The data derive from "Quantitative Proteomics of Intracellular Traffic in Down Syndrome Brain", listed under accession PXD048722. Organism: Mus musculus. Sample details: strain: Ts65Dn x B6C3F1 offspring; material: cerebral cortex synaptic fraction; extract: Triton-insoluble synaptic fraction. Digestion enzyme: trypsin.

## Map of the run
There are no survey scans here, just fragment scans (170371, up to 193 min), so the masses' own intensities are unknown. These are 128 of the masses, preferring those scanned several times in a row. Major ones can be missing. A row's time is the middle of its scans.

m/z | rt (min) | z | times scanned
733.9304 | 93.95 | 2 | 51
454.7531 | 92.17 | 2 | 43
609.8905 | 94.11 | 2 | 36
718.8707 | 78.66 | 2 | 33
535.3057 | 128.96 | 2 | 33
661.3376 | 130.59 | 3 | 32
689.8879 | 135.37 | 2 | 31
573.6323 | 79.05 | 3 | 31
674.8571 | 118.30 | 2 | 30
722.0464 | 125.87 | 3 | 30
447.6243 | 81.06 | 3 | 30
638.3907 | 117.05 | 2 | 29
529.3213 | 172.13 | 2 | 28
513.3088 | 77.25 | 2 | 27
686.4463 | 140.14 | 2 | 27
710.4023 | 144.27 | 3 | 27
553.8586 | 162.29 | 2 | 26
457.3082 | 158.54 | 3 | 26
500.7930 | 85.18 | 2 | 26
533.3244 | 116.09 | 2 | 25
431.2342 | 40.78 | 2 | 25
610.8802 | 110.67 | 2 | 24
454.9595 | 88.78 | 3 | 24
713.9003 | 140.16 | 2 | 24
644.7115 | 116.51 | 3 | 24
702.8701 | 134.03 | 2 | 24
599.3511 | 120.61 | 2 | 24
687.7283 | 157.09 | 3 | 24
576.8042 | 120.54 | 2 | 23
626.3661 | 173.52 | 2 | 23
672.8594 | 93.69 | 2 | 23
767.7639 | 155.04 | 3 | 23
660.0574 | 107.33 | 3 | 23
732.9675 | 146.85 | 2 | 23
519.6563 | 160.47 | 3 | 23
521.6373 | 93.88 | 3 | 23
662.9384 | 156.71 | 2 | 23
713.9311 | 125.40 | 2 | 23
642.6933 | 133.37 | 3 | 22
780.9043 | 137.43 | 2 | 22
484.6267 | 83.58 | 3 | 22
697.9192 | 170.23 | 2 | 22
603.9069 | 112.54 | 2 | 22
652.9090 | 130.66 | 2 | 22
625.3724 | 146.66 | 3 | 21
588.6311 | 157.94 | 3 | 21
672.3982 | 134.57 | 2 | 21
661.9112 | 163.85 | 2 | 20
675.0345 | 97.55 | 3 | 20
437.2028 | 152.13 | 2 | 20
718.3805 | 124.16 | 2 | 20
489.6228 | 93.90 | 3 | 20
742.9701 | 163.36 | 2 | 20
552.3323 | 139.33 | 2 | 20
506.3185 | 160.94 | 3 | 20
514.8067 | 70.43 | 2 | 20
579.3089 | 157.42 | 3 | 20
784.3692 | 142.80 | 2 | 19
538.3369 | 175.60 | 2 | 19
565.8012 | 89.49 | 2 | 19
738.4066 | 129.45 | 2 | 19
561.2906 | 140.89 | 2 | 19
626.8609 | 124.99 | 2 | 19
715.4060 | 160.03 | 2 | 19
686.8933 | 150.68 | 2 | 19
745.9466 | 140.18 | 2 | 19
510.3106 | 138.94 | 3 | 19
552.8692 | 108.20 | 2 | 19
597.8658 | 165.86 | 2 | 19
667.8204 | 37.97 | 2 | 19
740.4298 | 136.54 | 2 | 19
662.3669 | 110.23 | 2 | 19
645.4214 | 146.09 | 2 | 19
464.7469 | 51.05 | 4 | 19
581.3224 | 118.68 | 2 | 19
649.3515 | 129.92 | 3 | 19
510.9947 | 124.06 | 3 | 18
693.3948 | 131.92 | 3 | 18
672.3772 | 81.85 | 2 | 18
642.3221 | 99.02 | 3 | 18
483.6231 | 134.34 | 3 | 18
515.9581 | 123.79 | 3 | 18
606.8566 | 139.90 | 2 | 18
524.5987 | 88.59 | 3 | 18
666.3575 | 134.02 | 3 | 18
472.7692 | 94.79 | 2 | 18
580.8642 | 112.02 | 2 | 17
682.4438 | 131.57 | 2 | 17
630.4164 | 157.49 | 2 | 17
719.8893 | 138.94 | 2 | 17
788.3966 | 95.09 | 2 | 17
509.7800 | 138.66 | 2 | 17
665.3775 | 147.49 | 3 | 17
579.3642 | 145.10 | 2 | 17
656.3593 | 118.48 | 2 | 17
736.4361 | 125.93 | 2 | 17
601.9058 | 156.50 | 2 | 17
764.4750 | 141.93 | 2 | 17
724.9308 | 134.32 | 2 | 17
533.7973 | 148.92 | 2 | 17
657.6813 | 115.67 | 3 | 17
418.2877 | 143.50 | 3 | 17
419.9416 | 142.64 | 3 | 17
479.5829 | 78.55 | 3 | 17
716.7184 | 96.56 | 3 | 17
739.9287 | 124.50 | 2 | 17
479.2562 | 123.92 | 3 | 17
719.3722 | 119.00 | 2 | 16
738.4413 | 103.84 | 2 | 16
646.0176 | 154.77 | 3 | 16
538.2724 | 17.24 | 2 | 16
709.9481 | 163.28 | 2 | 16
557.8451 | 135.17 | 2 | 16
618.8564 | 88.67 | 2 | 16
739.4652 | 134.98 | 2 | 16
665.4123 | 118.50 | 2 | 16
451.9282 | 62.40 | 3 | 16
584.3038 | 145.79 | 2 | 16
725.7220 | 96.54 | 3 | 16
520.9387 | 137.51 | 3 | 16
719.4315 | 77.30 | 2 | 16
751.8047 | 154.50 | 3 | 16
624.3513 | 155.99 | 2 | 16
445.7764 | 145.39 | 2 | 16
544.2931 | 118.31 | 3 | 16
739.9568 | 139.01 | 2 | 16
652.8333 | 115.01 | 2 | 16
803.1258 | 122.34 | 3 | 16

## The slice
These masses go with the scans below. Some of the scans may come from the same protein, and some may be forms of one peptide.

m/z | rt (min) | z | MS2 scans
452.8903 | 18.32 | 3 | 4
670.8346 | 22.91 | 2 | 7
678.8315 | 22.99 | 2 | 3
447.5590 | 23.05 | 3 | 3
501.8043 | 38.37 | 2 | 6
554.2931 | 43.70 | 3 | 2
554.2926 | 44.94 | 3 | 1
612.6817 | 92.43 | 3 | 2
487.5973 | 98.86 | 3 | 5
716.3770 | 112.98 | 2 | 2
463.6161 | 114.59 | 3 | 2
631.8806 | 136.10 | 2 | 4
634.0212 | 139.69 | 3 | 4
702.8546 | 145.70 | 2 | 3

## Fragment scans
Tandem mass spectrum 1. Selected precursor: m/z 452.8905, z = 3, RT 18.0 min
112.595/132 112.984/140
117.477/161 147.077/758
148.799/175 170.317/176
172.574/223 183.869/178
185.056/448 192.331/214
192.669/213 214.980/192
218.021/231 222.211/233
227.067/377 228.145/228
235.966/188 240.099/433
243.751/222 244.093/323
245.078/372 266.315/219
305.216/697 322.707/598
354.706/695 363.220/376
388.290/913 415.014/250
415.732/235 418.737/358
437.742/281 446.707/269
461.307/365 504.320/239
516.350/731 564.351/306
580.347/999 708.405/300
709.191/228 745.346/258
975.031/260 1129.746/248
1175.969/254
Candidates, best first:
* M[+15.9949]K[+304.2071]QQMQDQ	probable, 95%
Source protein: Septin-5 (Septin5, Q9Z2Q6)
Labelled peaks: y_1 at 147.077 | y_2-H2O at 244.093 | y_2-NH3 at 245.078 | tag ion at 305.216 | b_3²⁺ at 354.706 | b_4²⁺ at 418.737 | b_2-CH4SO at 516.350 | b_2 at 580.347 | b_3 at 708.405

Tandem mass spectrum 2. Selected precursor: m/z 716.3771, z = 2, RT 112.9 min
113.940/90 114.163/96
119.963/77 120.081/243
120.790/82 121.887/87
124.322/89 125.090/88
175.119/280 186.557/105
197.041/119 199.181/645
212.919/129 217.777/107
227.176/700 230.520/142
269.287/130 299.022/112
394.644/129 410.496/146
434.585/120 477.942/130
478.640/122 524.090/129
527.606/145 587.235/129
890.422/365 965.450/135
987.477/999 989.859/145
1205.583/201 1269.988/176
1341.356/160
Candidates, best first: unidentified

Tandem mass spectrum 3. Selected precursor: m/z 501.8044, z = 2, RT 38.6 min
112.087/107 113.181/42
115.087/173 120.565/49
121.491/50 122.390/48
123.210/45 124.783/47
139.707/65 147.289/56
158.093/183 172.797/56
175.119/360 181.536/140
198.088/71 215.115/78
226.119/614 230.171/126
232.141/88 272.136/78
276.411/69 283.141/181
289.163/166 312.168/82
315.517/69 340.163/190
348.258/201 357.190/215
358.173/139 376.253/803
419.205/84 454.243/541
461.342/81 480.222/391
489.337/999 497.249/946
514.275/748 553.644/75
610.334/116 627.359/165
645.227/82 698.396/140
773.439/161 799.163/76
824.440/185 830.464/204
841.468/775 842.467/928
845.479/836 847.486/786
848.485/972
Candidates, best first:
* [+304.2071]-AIPQGGR	probable, 95%
Source protein: A-type potassium channel modulatory protein DPP6 (Dpp6, Q9Z218)
Labelled peaks: imm(R-NH3) at 112.087 | y_1-NH3 at 158.093 | y_1 at 175.119 | y_2-NH3 at 215.115 | y_2 at 232.141 | y_3-NH3 at 272.136 | int(PQG) at 283.141 | y_3 at 289.163 | int(PQGG) at 340.163 | a_1 at 348.258 | b_1 at 376.253 | a_2 at 461.342 | b_2 at 489.337 | y_5-NH3 at 497.249 | y_5 at 514.275 | y_6-NH3 at 610.334 | y_6 at 627.359

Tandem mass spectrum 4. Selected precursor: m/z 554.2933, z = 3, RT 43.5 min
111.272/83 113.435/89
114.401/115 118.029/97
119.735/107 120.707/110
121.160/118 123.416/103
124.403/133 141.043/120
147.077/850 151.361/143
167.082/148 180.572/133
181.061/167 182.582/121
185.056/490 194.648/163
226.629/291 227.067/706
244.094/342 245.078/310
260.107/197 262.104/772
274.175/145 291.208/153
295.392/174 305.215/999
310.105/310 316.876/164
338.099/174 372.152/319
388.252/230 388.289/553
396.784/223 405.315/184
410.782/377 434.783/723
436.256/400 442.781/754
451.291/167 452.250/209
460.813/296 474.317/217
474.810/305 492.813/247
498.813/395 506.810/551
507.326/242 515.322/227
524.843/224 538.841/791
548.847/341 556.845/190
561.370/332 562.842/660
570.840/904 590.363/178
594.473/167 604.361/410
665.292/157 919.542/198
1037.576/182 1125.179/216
Compared with scan 1, the neutral mass is about 304.21 Da heavier. The peaks in common include scan 1's y_1. Shifted by that mass, divided by the ion's charge: scan 1's b_3²⁺ to 506.810, b_4²⁺ to 570.840.
Candidates, best first:
* [+304.2071]-M[+15.9949]K[+304.2071]QQMQDQ	favoured, 70%
* [+304.2071]-MK[+304.2071]QQM[+15.9949]QDQ	outside chance, 30%
The site of the modification is ambiguous.
Source protein: Septin-5 (Septin5, Q9Z2Q6)
Labelled peaks, assuming the first: y_1 at 147.077 | y_2-H2O at 244.094 | y_2-NH3 at 245.078 | y_2 at 262.104 | tag ion at 305.215 | y_3-H2O at 372.152 | b_2²⁺ at 442.781 | b_1 at 452.250 | b_3²⁺ at 506.810 | b_4²⁺ at 570.840

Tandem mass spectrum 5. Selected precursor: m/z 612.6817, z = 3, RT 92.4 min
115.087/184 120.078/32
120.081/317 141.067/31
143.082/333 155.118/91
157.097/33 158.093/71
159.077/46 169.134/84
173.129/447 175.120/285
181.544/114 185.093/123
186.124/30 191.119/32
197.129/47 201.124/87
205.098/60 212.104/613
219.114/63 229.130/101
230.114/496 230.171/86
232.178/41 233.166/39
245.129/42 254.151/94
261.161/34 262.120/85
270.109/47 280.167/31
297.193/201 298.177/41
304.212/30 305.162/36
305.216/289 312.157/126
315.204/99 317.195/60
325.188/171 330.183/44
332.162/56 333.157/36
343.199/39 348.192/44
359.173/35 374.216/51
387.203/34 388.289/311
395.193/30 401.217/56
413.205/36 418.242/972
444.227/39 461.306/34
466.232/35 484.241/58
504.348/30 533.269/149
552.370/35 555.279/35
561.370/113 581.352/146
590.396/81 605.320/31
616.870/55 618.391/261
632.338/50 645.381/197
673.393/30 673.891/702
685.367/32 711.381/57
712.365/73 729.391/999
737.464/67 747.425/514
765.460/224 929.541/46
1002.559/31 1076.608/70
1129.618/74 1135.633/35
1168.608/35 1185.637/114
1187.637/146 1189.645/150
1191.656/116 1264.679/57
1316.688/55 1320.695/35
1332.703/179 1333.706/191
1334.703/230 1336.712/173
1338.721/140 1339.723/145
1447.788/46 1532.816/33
Candidates, best first:
* AASIFGGAK[+304.2071]PVDTAAR	secure, 99%
Source protein: Eukaryotic translation initiation factor 4B (Eif4b, Q8BGD9)
Labelled peaks: a_2 at 115.087 | imm(F) at 120.081 | int(AS-H2O) at 141.067 | b_2 at 143.082 | y_1-NH3 at 158.093 | int(AS) at 159.077 | int(PV-CO) at 169.134 | int(SI-CO) at 173.129 | y_1 at 175.120 | int(PV) at 197.129 | int(SI) at 201.124 | int(FG) at 205.098 | b_3-H2O at 212.104 | y_2-NH3 at 229.130 | b_3 at 230.114 | int(IF-CO) at 233.166 | int(IF) at 261.161 | int(FGG) at 262.120 | tag ion at 305.216 | int(PVD) at 312.157 | a_4 at 315.204 | y_3 at 317.195 | b_4-H2O at 325.188 | int(SIF-H2O) at 330.183 | int(FGGA) at 333.157 | b_4 at 343.199 | int(SIF) at 348.192 | y_4-NH3 at 401.217 | int(PVDT) at 413.205 | y_4 at 418.242 | int(PVDTA) at 484.241 | int(AK[+304.2071]) at 504.348 | y_5 at 533.269 | int(PVDTAA) at 555.279 | int(GAK[+304.2071]) at 561.370 | y_8²⁺ at 581.352 | y_9²⁺ at 616.870 | int(GGAK[+304.2071]) at 618.391 | y_6 at 632.338 | y_10²⁺ at 645.381 | y_11²⁺ at 673.891 | y_7-H2O at 711.381 | y_7-NH3 at 712.365 | y_7 at 729.391 | y_12²⁺ at 747.425

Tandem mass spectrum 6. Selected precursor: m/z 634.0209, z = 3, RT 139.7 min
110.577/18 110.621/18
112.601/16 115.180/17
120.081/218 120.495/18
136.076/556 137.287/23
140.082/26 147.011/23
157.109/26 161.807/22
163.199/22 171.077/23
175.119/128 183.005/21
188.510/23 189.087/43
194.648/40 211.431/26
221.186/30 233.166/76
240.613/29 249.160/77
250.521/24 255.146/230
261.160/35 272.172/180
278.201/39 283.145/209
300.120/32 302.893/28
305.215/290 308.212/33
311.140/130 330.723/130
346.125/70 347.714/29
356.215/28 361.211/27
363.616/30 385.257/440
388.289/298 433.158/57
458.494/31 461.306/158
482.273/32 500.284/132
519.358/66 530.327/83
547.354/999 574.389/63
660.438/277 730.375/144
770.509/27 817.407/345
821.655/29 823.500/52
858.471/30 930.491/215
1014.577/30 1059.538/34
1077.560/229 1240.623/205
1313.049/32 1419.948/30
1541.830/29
Candidates, best first:
* NK[+304.2071]IYFLSTEDLPR	secure, 99%
Source protein: A-type potassium channel modulatory protein DPP6 (Dpp6, Q9Z218)
Labelled peaks: imm(F) at 120.081 | imm(Y) at 136.076 | y_1-H2O at 157.109 | int(ST-H2O) at 171.077 | y_1 at 175.119 | int(ST) at 189.087 | int(FL-CO) at 233.166 | y_2-NH3 at 255.146 | int(FL) at 261.160 | y_2 at 272.172 | int(YF-CO) at 283.145 | tag ion at 305.215 | int(YF) at 311.140 | b_3²⁺ at 330.723 | int(TED) at 346.125 | y_3 at 385.257 | int(STED) at 433.158 | y_4-H2O at 482.273 | y_4 at 500.284 | a_2 at 519.358 | b_2-NH3 at 530.327 | b_2 at 547.354 | b_3 at 660.438 | y_6 at 730.375 | y_7 at 817.407 | b_4 at 823.500 | y_8 at 930.491 | y_9 at 1077.560 | y_10 at 1240.623

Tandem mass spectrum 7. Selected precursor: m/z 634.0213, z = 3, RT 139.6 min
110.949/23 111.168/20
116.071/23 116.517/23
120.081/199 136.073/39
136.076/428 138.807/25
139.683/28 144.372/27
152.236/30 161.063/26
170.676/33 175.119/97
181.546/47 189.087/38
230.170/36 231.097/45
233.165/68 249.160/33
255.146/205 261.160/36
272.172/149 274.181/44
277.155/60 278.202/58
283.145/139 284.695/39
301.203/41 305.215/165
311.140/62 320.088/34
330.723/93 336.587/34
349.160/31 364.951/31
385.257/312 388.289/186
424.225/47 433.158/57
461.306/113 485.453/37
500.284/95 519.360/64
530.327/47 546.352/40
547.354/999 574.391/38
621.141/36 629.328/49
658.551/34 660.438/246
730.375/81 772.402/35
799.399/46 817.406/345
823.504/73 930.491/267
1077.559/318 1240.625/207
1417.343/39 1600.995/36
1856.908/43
The same precursor as scan 6 and at about the same time. The peaks in common include scan 6's y_2, y_3, y_4, y_6, y_7, y_8, y_9 and y_10.
Candidates, best first:
* NK[+304.2071]IYFLSTEDLPR	secure, 99%
Source protein: A-type potassium channel modulatory protein DPP6 (Dpp6, Q9Z218)
Labelled peaks: imm(F) at 120.081 | imm(Y) at 136.076 | y_1 at 175.119 | int(ST) at 189.087 | int(TE) at 231.097 | int(FL-CO) at 233.165 | int(IY-CO) at 249.160 | y_2-NH3 at 255.146 | int(FL) at 261.160 | y_2 at 272.172 | b_2²⁺ at 274.181 | int(IY) at 277.155 | int(YF-CO) at 283.145 | tag ion at 305.215 | int(YF) at 311.140 | b_3²⁺ at 330.723 | y_3 at 385.257 | int(IYF) at 424.225 | int(STED) at 433.158 | y_4 at 500.284 | a_2 at 519.360 | b_2-NH3 at 530.327 | b_2 at 547.354 | y_5 at 629.328 | b_3 at 660.438 | y_6 at 730.375 | y_7-H2O at 799.399 | y_7 at 817.406 | b_4 at 823.504 | y_8 at 930.491 | y_9 at 1077.559 | y_10 at 1240.625

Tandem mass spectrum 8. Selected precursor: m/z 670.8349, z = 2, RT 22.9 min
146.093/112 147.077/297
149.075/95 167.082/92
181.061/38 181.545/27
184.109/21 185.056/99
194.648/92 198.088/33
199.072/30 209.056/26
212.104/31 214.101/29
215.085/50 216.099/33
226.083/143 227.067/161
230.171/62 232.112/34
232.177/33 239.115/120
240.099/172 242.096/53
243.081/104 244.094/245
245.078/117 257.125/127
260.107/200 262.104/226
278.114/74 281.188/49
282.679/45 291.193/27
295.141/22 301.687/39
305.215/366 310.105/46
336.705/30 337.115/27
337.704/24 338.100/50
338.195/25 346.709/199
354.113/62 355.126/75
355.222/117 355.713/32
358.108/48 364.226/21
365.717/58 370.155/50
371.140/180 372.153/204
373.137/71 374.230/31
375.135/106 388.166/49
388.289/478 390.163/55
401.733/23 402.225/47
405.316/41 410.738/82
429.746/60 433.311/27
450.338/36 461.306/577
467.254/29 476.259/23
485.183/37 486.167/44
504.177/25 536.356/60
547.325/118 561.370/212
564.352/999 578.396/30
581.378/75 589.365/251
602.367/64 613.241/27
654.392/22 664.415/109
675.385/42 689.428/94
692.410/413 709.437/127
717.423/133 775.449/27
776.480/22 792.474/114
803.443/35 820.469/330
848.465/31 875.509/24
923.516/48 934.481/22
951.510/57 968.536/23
Against scan 1, the neutral mass is about 15.99 Da lighter. The peaks in common include scan 1's y_1. Shifted by that mass, divided by the ion's charge: scan 1's b_2 to 564.352, b_3 to 692.410, b_4²⁺ to 410.738.
Candidates, best first:
* MK[+304.2071]QQMQDQ	secure, 99%
Source protein: Septin-5 (Septin5, Q9Z2Q6)
Labelled peaks: y_1 at 147.077 | y_2-H2O at 244.094 | y_2-NH3 at 245.078 | y_2 at 262.104 | tag ion at 305.215 | y_3-H2O at 372.153 | y_3-NH3 at 373.137 | int(MQD) at 375.135 | int(QQM) at 388.166 | y_3 at 390.163 | b_4-H2O²⁺ at 401.733 | b_4-NH3²⁺ at 402.225 | b_4²⁺ at 410.738 | b_5-H2O²⁺ at 467.254 | b_5²⁺ at 476.259 | y_4-NH3 at 504.177 | a_2 at 536.356 | b_2-NH3 at 547.325 | b_2 at 564.352 | a_3 at 664.415 | b_3-NH3 at 675.385 | int(K[+304.2071]QQ) at 689.428 | b_3 at 692.410 | a_4 at 792.474 | b_4-NH3 at 803.443 | b_4 at 820.469 | a_5 at 923.516 | b_5-NH3 at 934.481 | b_5 at 951.510

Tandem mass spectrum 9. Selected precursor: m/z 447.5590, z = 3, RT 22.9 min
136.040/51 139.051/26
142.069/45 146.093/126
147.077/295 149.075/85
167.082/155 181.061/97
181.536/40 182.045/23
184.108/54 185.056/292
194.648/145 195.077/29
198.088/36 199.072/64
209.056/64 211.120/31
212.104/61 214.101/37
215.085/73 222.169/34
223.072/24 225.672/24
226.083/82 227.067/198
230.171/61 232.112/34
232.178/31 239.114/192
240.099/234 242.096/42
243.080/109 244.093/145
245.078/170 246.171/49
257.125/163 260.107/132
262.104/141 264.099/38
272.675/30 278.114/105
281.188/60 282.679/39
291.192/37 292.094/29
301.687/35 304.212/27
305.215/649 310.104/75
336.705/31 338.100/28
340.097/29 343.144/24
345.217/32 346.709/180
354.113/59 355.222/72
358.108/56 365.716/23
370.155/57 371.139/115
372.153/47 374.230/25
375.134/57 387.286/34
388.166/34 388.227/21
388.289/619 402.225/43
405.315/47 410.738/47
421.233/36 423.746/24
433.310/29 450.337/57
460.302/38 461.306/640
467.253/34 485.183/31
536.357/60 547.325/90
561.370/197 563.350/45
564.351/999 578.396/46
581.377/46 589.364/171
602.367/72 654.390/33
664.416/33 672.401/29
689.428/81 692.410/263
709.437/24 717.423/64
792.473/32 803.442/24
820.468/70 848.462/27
Same neutral mass as scan 8, in a different charge state and at about the same time. Recurring here: that scan's b_2, b_3, b_4, b_4²⁺, y_1 and y_2.
Candidates, best first:
* MK[+304.2071]QQMQDQ	probable, 90%
Source protein: Septin-5 (Septin5, Q9Z2Q6)
Labelled peaks: y_1 at 147.077 | y_2-H2O at 244.093 | y_2-NH3 at 245.078 | y_2 at 262.104 | b_2²⁺ at 282.679 | tag ion at 305.215 | b_3²⁺ at 346.709 | y_3-H2O at 372.153 | int(MQD) at 375.134 | int(QQM) at 388.166 | b_4-NH3²⁺ at 402.225 | b_4²⁺ at 410.738 | b_5-H2O²⁺ at 467.253 | a_2 at 536.357 | b_2-NH3 at 547.325 | b_2 at 564.351 | a_3 at 664.416 | int(K[+304.2071]QQ) at 689.428 | b_3 at 692.410 | a_4 at 792.473 | b_4-NH3 at 803.442 | b_4 at 820.468

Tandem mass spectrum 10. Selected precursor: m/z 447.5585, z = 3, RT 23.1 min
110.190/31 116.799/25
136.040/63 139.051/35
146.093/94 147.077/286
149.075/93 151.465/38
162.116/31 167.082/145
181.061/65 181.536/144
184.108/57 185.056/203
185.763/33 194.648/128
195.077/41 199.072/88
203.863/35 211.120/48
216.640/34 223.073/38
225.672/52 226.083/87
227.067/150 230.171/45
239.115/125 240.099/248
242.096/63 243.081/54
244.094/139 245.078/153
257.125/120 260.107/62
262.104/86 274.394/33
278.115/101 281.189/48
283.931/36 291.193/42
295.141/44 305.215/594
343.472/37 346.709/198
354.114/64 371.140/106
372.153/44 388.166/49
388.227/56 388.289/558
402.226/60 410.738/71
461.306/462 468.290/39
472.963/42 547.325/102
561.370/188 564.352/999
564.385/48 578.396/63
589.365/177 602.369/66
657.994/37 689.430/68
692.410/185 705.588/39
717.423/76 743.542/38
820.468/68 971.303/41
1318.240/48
Same precursor as scan 9 and at about the same time. Shared peaks include scan 9's b_2, b_3, b_3²⁺, b_4, b_4²⁺, y_1 and y_2.
Candidates, best first:
* MK[+304.2071]QQMQDQ	secure, 98%
Source protein: Septin-5 (Septin5, Q9Z2Q6)
Labelled peaks: y_1 at 147.077 | y_2-H2O at 244.094 | y_2-NH3 at 245.078 | y_2 at 262.104 | tag ion at 305.215 | b_3²⁺ at 346.709 | y_3-H2O at 372.153 | int(QQM) at 388.166 | b_4-NH3²⁺ at 402.226 | b_4²⁺ at 410.738 | b_2-NH3 at 547.325 | b_2 at 564.352 | int(K[+304.2071]QQ) at 689.430 | b_3 at 692.410 | b_4 at 820.468

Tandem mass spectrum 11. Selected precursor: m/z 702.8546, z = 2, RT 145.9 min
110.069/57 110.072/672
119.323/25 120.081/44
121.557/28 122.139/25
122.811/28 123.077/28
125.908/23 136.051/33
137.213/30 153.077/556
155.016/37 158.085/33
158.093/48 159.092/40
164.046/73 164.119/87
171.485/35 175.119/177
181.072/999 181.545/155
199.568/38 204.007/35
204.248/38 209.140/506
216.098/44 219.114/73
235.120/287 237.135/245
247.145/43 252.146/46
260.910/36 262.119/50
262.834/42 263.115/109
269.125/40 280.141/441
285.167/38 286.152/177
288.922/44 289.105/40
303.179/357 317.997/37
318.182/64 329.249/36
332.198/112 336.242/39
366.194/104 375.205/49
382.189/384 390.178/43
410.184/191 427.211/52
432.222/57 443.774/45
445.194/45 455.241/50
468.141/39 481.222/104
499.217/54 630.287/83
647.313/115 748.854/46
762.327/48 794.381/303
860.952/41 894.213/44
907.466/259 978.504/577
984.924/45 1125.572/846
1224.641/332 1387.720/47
Candidates, best first: unknown

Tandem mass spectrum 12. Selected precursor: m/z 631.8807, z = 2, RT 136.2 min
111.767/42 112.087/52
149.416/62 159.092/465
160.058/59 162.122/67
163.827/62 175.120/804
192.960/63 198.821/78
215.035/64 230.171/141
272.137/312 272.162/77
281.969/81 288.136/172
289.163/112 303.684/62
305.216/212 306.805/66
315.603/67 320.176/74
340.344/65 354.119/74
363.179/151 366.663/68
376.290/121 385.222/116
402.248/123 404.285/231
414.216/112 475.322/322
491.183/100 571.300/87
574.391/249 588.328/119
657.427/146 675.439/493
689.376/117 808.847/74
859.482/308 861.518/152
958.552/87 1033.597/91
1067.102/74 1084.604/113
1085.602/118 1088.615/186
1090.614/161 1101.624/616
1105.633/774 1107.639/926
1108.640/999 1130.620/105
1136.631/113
Candidates, best first:
* [+304.2071]-VAVTWLNR	secure, 99%
Source protein: A-type potassium channel modulatory protein DPP6 (Dpp6, Q9Z218)
Labelled peaks: imm(R-NH3) at 112.087 | imm(W) at 159.092 | y_1 at 175.120 | y_2-NH3 at 272.137 | int(AVT) at 272.162 | y_2 at 289.163 | tag ion at 305.216 | a_1 at 376.290 | y_3-NH3 at 385.222 | y_3 at 402.248 | b_1 at 404.285 | int(WLN) at 414.216 | b_2 at 475.322 | y_4-NH3 at 571.300 | b_3 at 574.391 | y_4 at 588.328 | b_4-H2O at 657.427 | b_4 at 675.439 | y_5 at 689.376 | y_7 at 859.482 | b_5 at 861.518

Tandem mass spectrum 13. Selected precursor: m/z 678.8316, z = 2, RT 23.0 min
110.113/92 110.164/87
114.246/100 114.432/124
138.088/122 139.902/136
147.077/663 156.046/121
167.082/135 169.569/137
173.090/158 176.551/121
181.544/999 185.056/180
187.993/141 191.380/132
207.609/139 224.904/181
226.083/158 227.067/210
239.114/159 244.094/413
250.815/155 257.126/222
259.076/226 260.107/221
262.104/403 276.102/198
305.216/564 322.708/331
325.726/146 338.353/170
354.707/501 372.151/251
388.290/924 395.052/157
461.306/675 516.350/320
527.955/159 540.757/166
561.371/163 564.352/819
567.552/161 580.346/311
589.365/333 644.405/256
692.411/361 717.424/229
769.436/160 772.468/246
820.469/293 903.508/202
Against scan 8, the neutral mass is about 15.99 Da heavier. Recurring here: that scan's b_2, b_3, b_4, y_1 and y_2.
Candidates, best first:
* MK[+304.2071]QQM[+15.9949]QDQ	secure, 99%
Source protein: Septin-5 (Septin5, Q9Z2Q6)
Labelled peaks: y_1 at 147.077 | y_2-H2O at 244.094 | y_2 at 262.104 | tag ion at 305.216 | y_3-H2O at 372.151 | b_2 at 564.352 | b_3 at 692.411 | b_4 at 820.469 | b_5-CH4SO at 903.508

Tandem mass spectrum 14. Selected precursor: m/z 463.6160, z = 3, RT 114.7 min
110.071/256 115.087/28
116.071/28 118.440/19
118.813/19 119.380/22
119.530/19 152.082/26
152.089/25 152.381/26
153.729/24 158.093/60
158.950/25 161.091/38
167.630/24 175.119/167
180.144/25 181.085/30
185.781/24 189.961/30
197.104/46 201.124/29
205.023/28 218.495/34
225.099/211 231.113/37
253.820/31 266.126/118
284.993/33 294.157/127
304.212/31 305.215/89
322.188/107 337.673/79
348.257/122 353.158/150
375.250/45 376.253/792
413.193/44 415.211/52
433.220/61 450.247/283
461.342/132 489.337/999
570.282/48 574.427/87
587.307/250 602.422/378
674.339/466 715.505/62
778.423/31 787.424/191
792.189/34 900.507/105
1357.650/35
Candidates, best first:
* [+304.2071]-ALLLSHQFR	secure, 99%
Source protein: Transmembrane protein 201 (Tmem201, A2A8U2)
Labelled peaks: imm(H) at 110.071 | y_1-NH3 at 158.093 | y_1 at 175.119 | int(SH-CO) at 197.104 | int(LS) at 201.124 | int(SH) at 225.099 | int(HQ) at 266.126 | y_4²⁺ at 294.157 | tag ion at 305.215 | y_2 at 322.188 | y_5²⁺ at 337.673 | a_1 at 348.257 | int(SHQ) at 353.158 | b_1 at 376.253 | int(HQF) at 413.193 | y_3-NH3 at 433.220 | y_3 at 450.247 | a_2 at 461.342 | b_2 at 489.337 | y_4-NH3 at 570.282 | a_3 at 574.427 | y_4 at 587.307 | b_3 at 602.422 | y_5 at 674.339 | b_4 at 715.505 | y_6 at 787.424 | y_7 at 900.507

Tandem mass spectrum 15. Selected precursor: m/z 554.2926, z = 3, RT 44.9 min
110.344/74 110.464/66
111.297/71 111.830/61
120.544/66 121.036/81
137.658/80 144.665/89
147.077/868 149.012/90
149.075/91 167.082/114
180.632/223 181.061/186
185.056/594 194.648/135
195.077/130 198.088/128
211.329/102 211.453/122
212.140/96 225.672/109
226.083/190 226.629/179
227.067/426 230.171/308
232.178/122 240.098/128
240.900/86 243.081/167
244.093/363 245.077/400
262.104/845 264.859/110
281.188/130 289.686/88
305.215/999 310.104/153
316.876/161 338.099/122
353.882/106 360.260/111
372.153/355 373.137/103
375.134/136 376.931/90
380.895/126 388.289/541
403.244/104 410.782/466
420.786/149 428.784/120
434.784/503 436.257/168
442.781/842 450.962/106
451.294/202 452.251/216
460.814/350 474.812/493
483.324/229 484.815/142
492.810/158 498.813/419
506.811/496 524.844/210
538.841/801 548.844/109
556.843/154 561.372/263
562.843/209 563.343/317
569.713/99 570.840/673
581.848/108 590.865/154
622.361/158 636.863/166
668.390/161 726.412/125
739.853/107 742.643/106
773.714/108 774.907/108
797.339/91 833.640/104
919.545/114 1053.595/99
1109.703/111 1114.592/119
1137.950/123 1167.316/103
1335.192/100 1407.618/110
Compared with scan 1, the neutral mass is about 304.21 Da heavier. Shared peaks include scan 1's y_1. Shifted by that mass, divided by the ion's charge: that scan's b_3²⁺ to 506.811, b_4²⁺ to 570.840.
Candidates, best first:
* [+304.2071]-M[+15.9949]K[+304.2071]QQMQDQ	probable, 95%
* [+304.2071]-MK[+304.2071]QQM[+15.9949]QDQ	outside chance, 5%
The site of the modification is ambiguous.
Source protein: Septin-5 (Septin5, Q9Z2Q6)
Labelled peaks, assuming the first: y_1 at 147.077 | y_2-H2O at 244.093 | y_2-NH3 at 245.077 | y_2 at 262.104 | tag ion at 305.215 | y_3-H2O at 372.153 | y_3-NH3 at 373.137 | int(MQD) at 375.134 | b_2²⁺ at 442.781 | b_1 at 452.251 | b_3²⁺ at 506.811 | b_4²⁺ at 570.840

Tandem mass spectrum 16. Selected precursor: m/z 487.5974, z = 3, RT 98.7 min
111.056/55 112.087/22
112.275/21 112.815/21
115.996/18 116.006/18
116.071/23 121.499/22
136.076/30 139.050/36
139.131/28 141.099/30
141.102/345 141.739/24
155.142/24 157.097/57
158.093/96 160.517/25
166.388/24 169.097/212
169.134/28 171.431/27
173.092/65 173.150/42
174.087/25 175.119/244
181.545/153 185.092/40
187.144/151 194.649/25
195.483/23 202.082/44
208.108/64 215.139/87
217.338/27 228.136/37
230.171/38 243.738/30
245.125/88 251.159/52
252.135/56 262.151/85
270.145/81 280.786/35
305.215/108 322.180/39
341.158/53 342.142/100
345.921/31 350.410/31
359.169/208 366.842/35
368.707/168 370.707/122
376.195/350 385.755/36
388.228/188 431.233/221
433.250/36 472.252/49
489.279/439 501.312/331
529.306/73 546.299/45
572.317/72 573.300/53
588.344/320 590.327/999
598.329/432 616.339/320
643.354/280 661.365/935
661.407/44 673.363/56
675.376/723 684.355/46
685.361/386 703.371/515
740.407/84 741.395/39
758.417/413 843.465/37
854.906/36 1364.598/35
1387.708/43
Candidates, best first: none found

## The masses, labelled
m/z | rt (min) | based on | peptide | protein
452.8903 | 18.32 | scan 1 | M[+15.9949]K[+304.2071]QQMQDQ | Septin5
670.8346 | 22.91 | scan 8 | MK[+304.2071]QQMQDQ | Septin5
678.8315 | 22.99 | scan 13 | MK[+304.2071]QQM[+15.9949]QDQ | Septin5
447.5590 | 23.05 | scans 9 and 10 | MK[+304.2071]QQMQDQ | Septin5
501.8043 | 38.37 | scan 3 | [+304.2071]-AIPQGGR | Dpp6
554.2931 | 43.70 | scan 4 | [+304.2071]-M[+15.9949]K[+304.2071]QQMQDQ (site uncertain) | Septin5
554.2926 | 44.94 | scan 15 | [+304.2071]-M[+15.9949]K[+304.2071]QQMQDQ (site uncertain) | Septin5
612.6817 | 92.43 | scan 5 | AASIFGGAK[+304.2071]PVDTAAR | Eif4b
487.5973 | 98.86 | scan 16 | unknown | -
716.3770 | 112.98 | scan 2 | unknown | -
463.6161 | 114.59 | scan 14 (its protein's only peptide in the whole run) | [+304.2071]-ALLLSHQFR | Tmem201 (rests on one peptide)
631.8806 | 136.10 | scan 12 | [+304.2071]-VAVTWLNR | Dpp6
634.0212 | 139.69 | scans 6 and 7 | NK[+304.2071]IYFLSTEDLPR | Dpp6
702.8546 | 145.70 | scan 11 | unknown | -

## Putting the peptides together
- Scans 3, 6, 7 and 12: 3 peptides of A-type potassium channel modulatory protein DPP6 (Dpp6, Q9Z218). These scans cover residues 333-340, 390-396 and 437-449 of its 804 residues.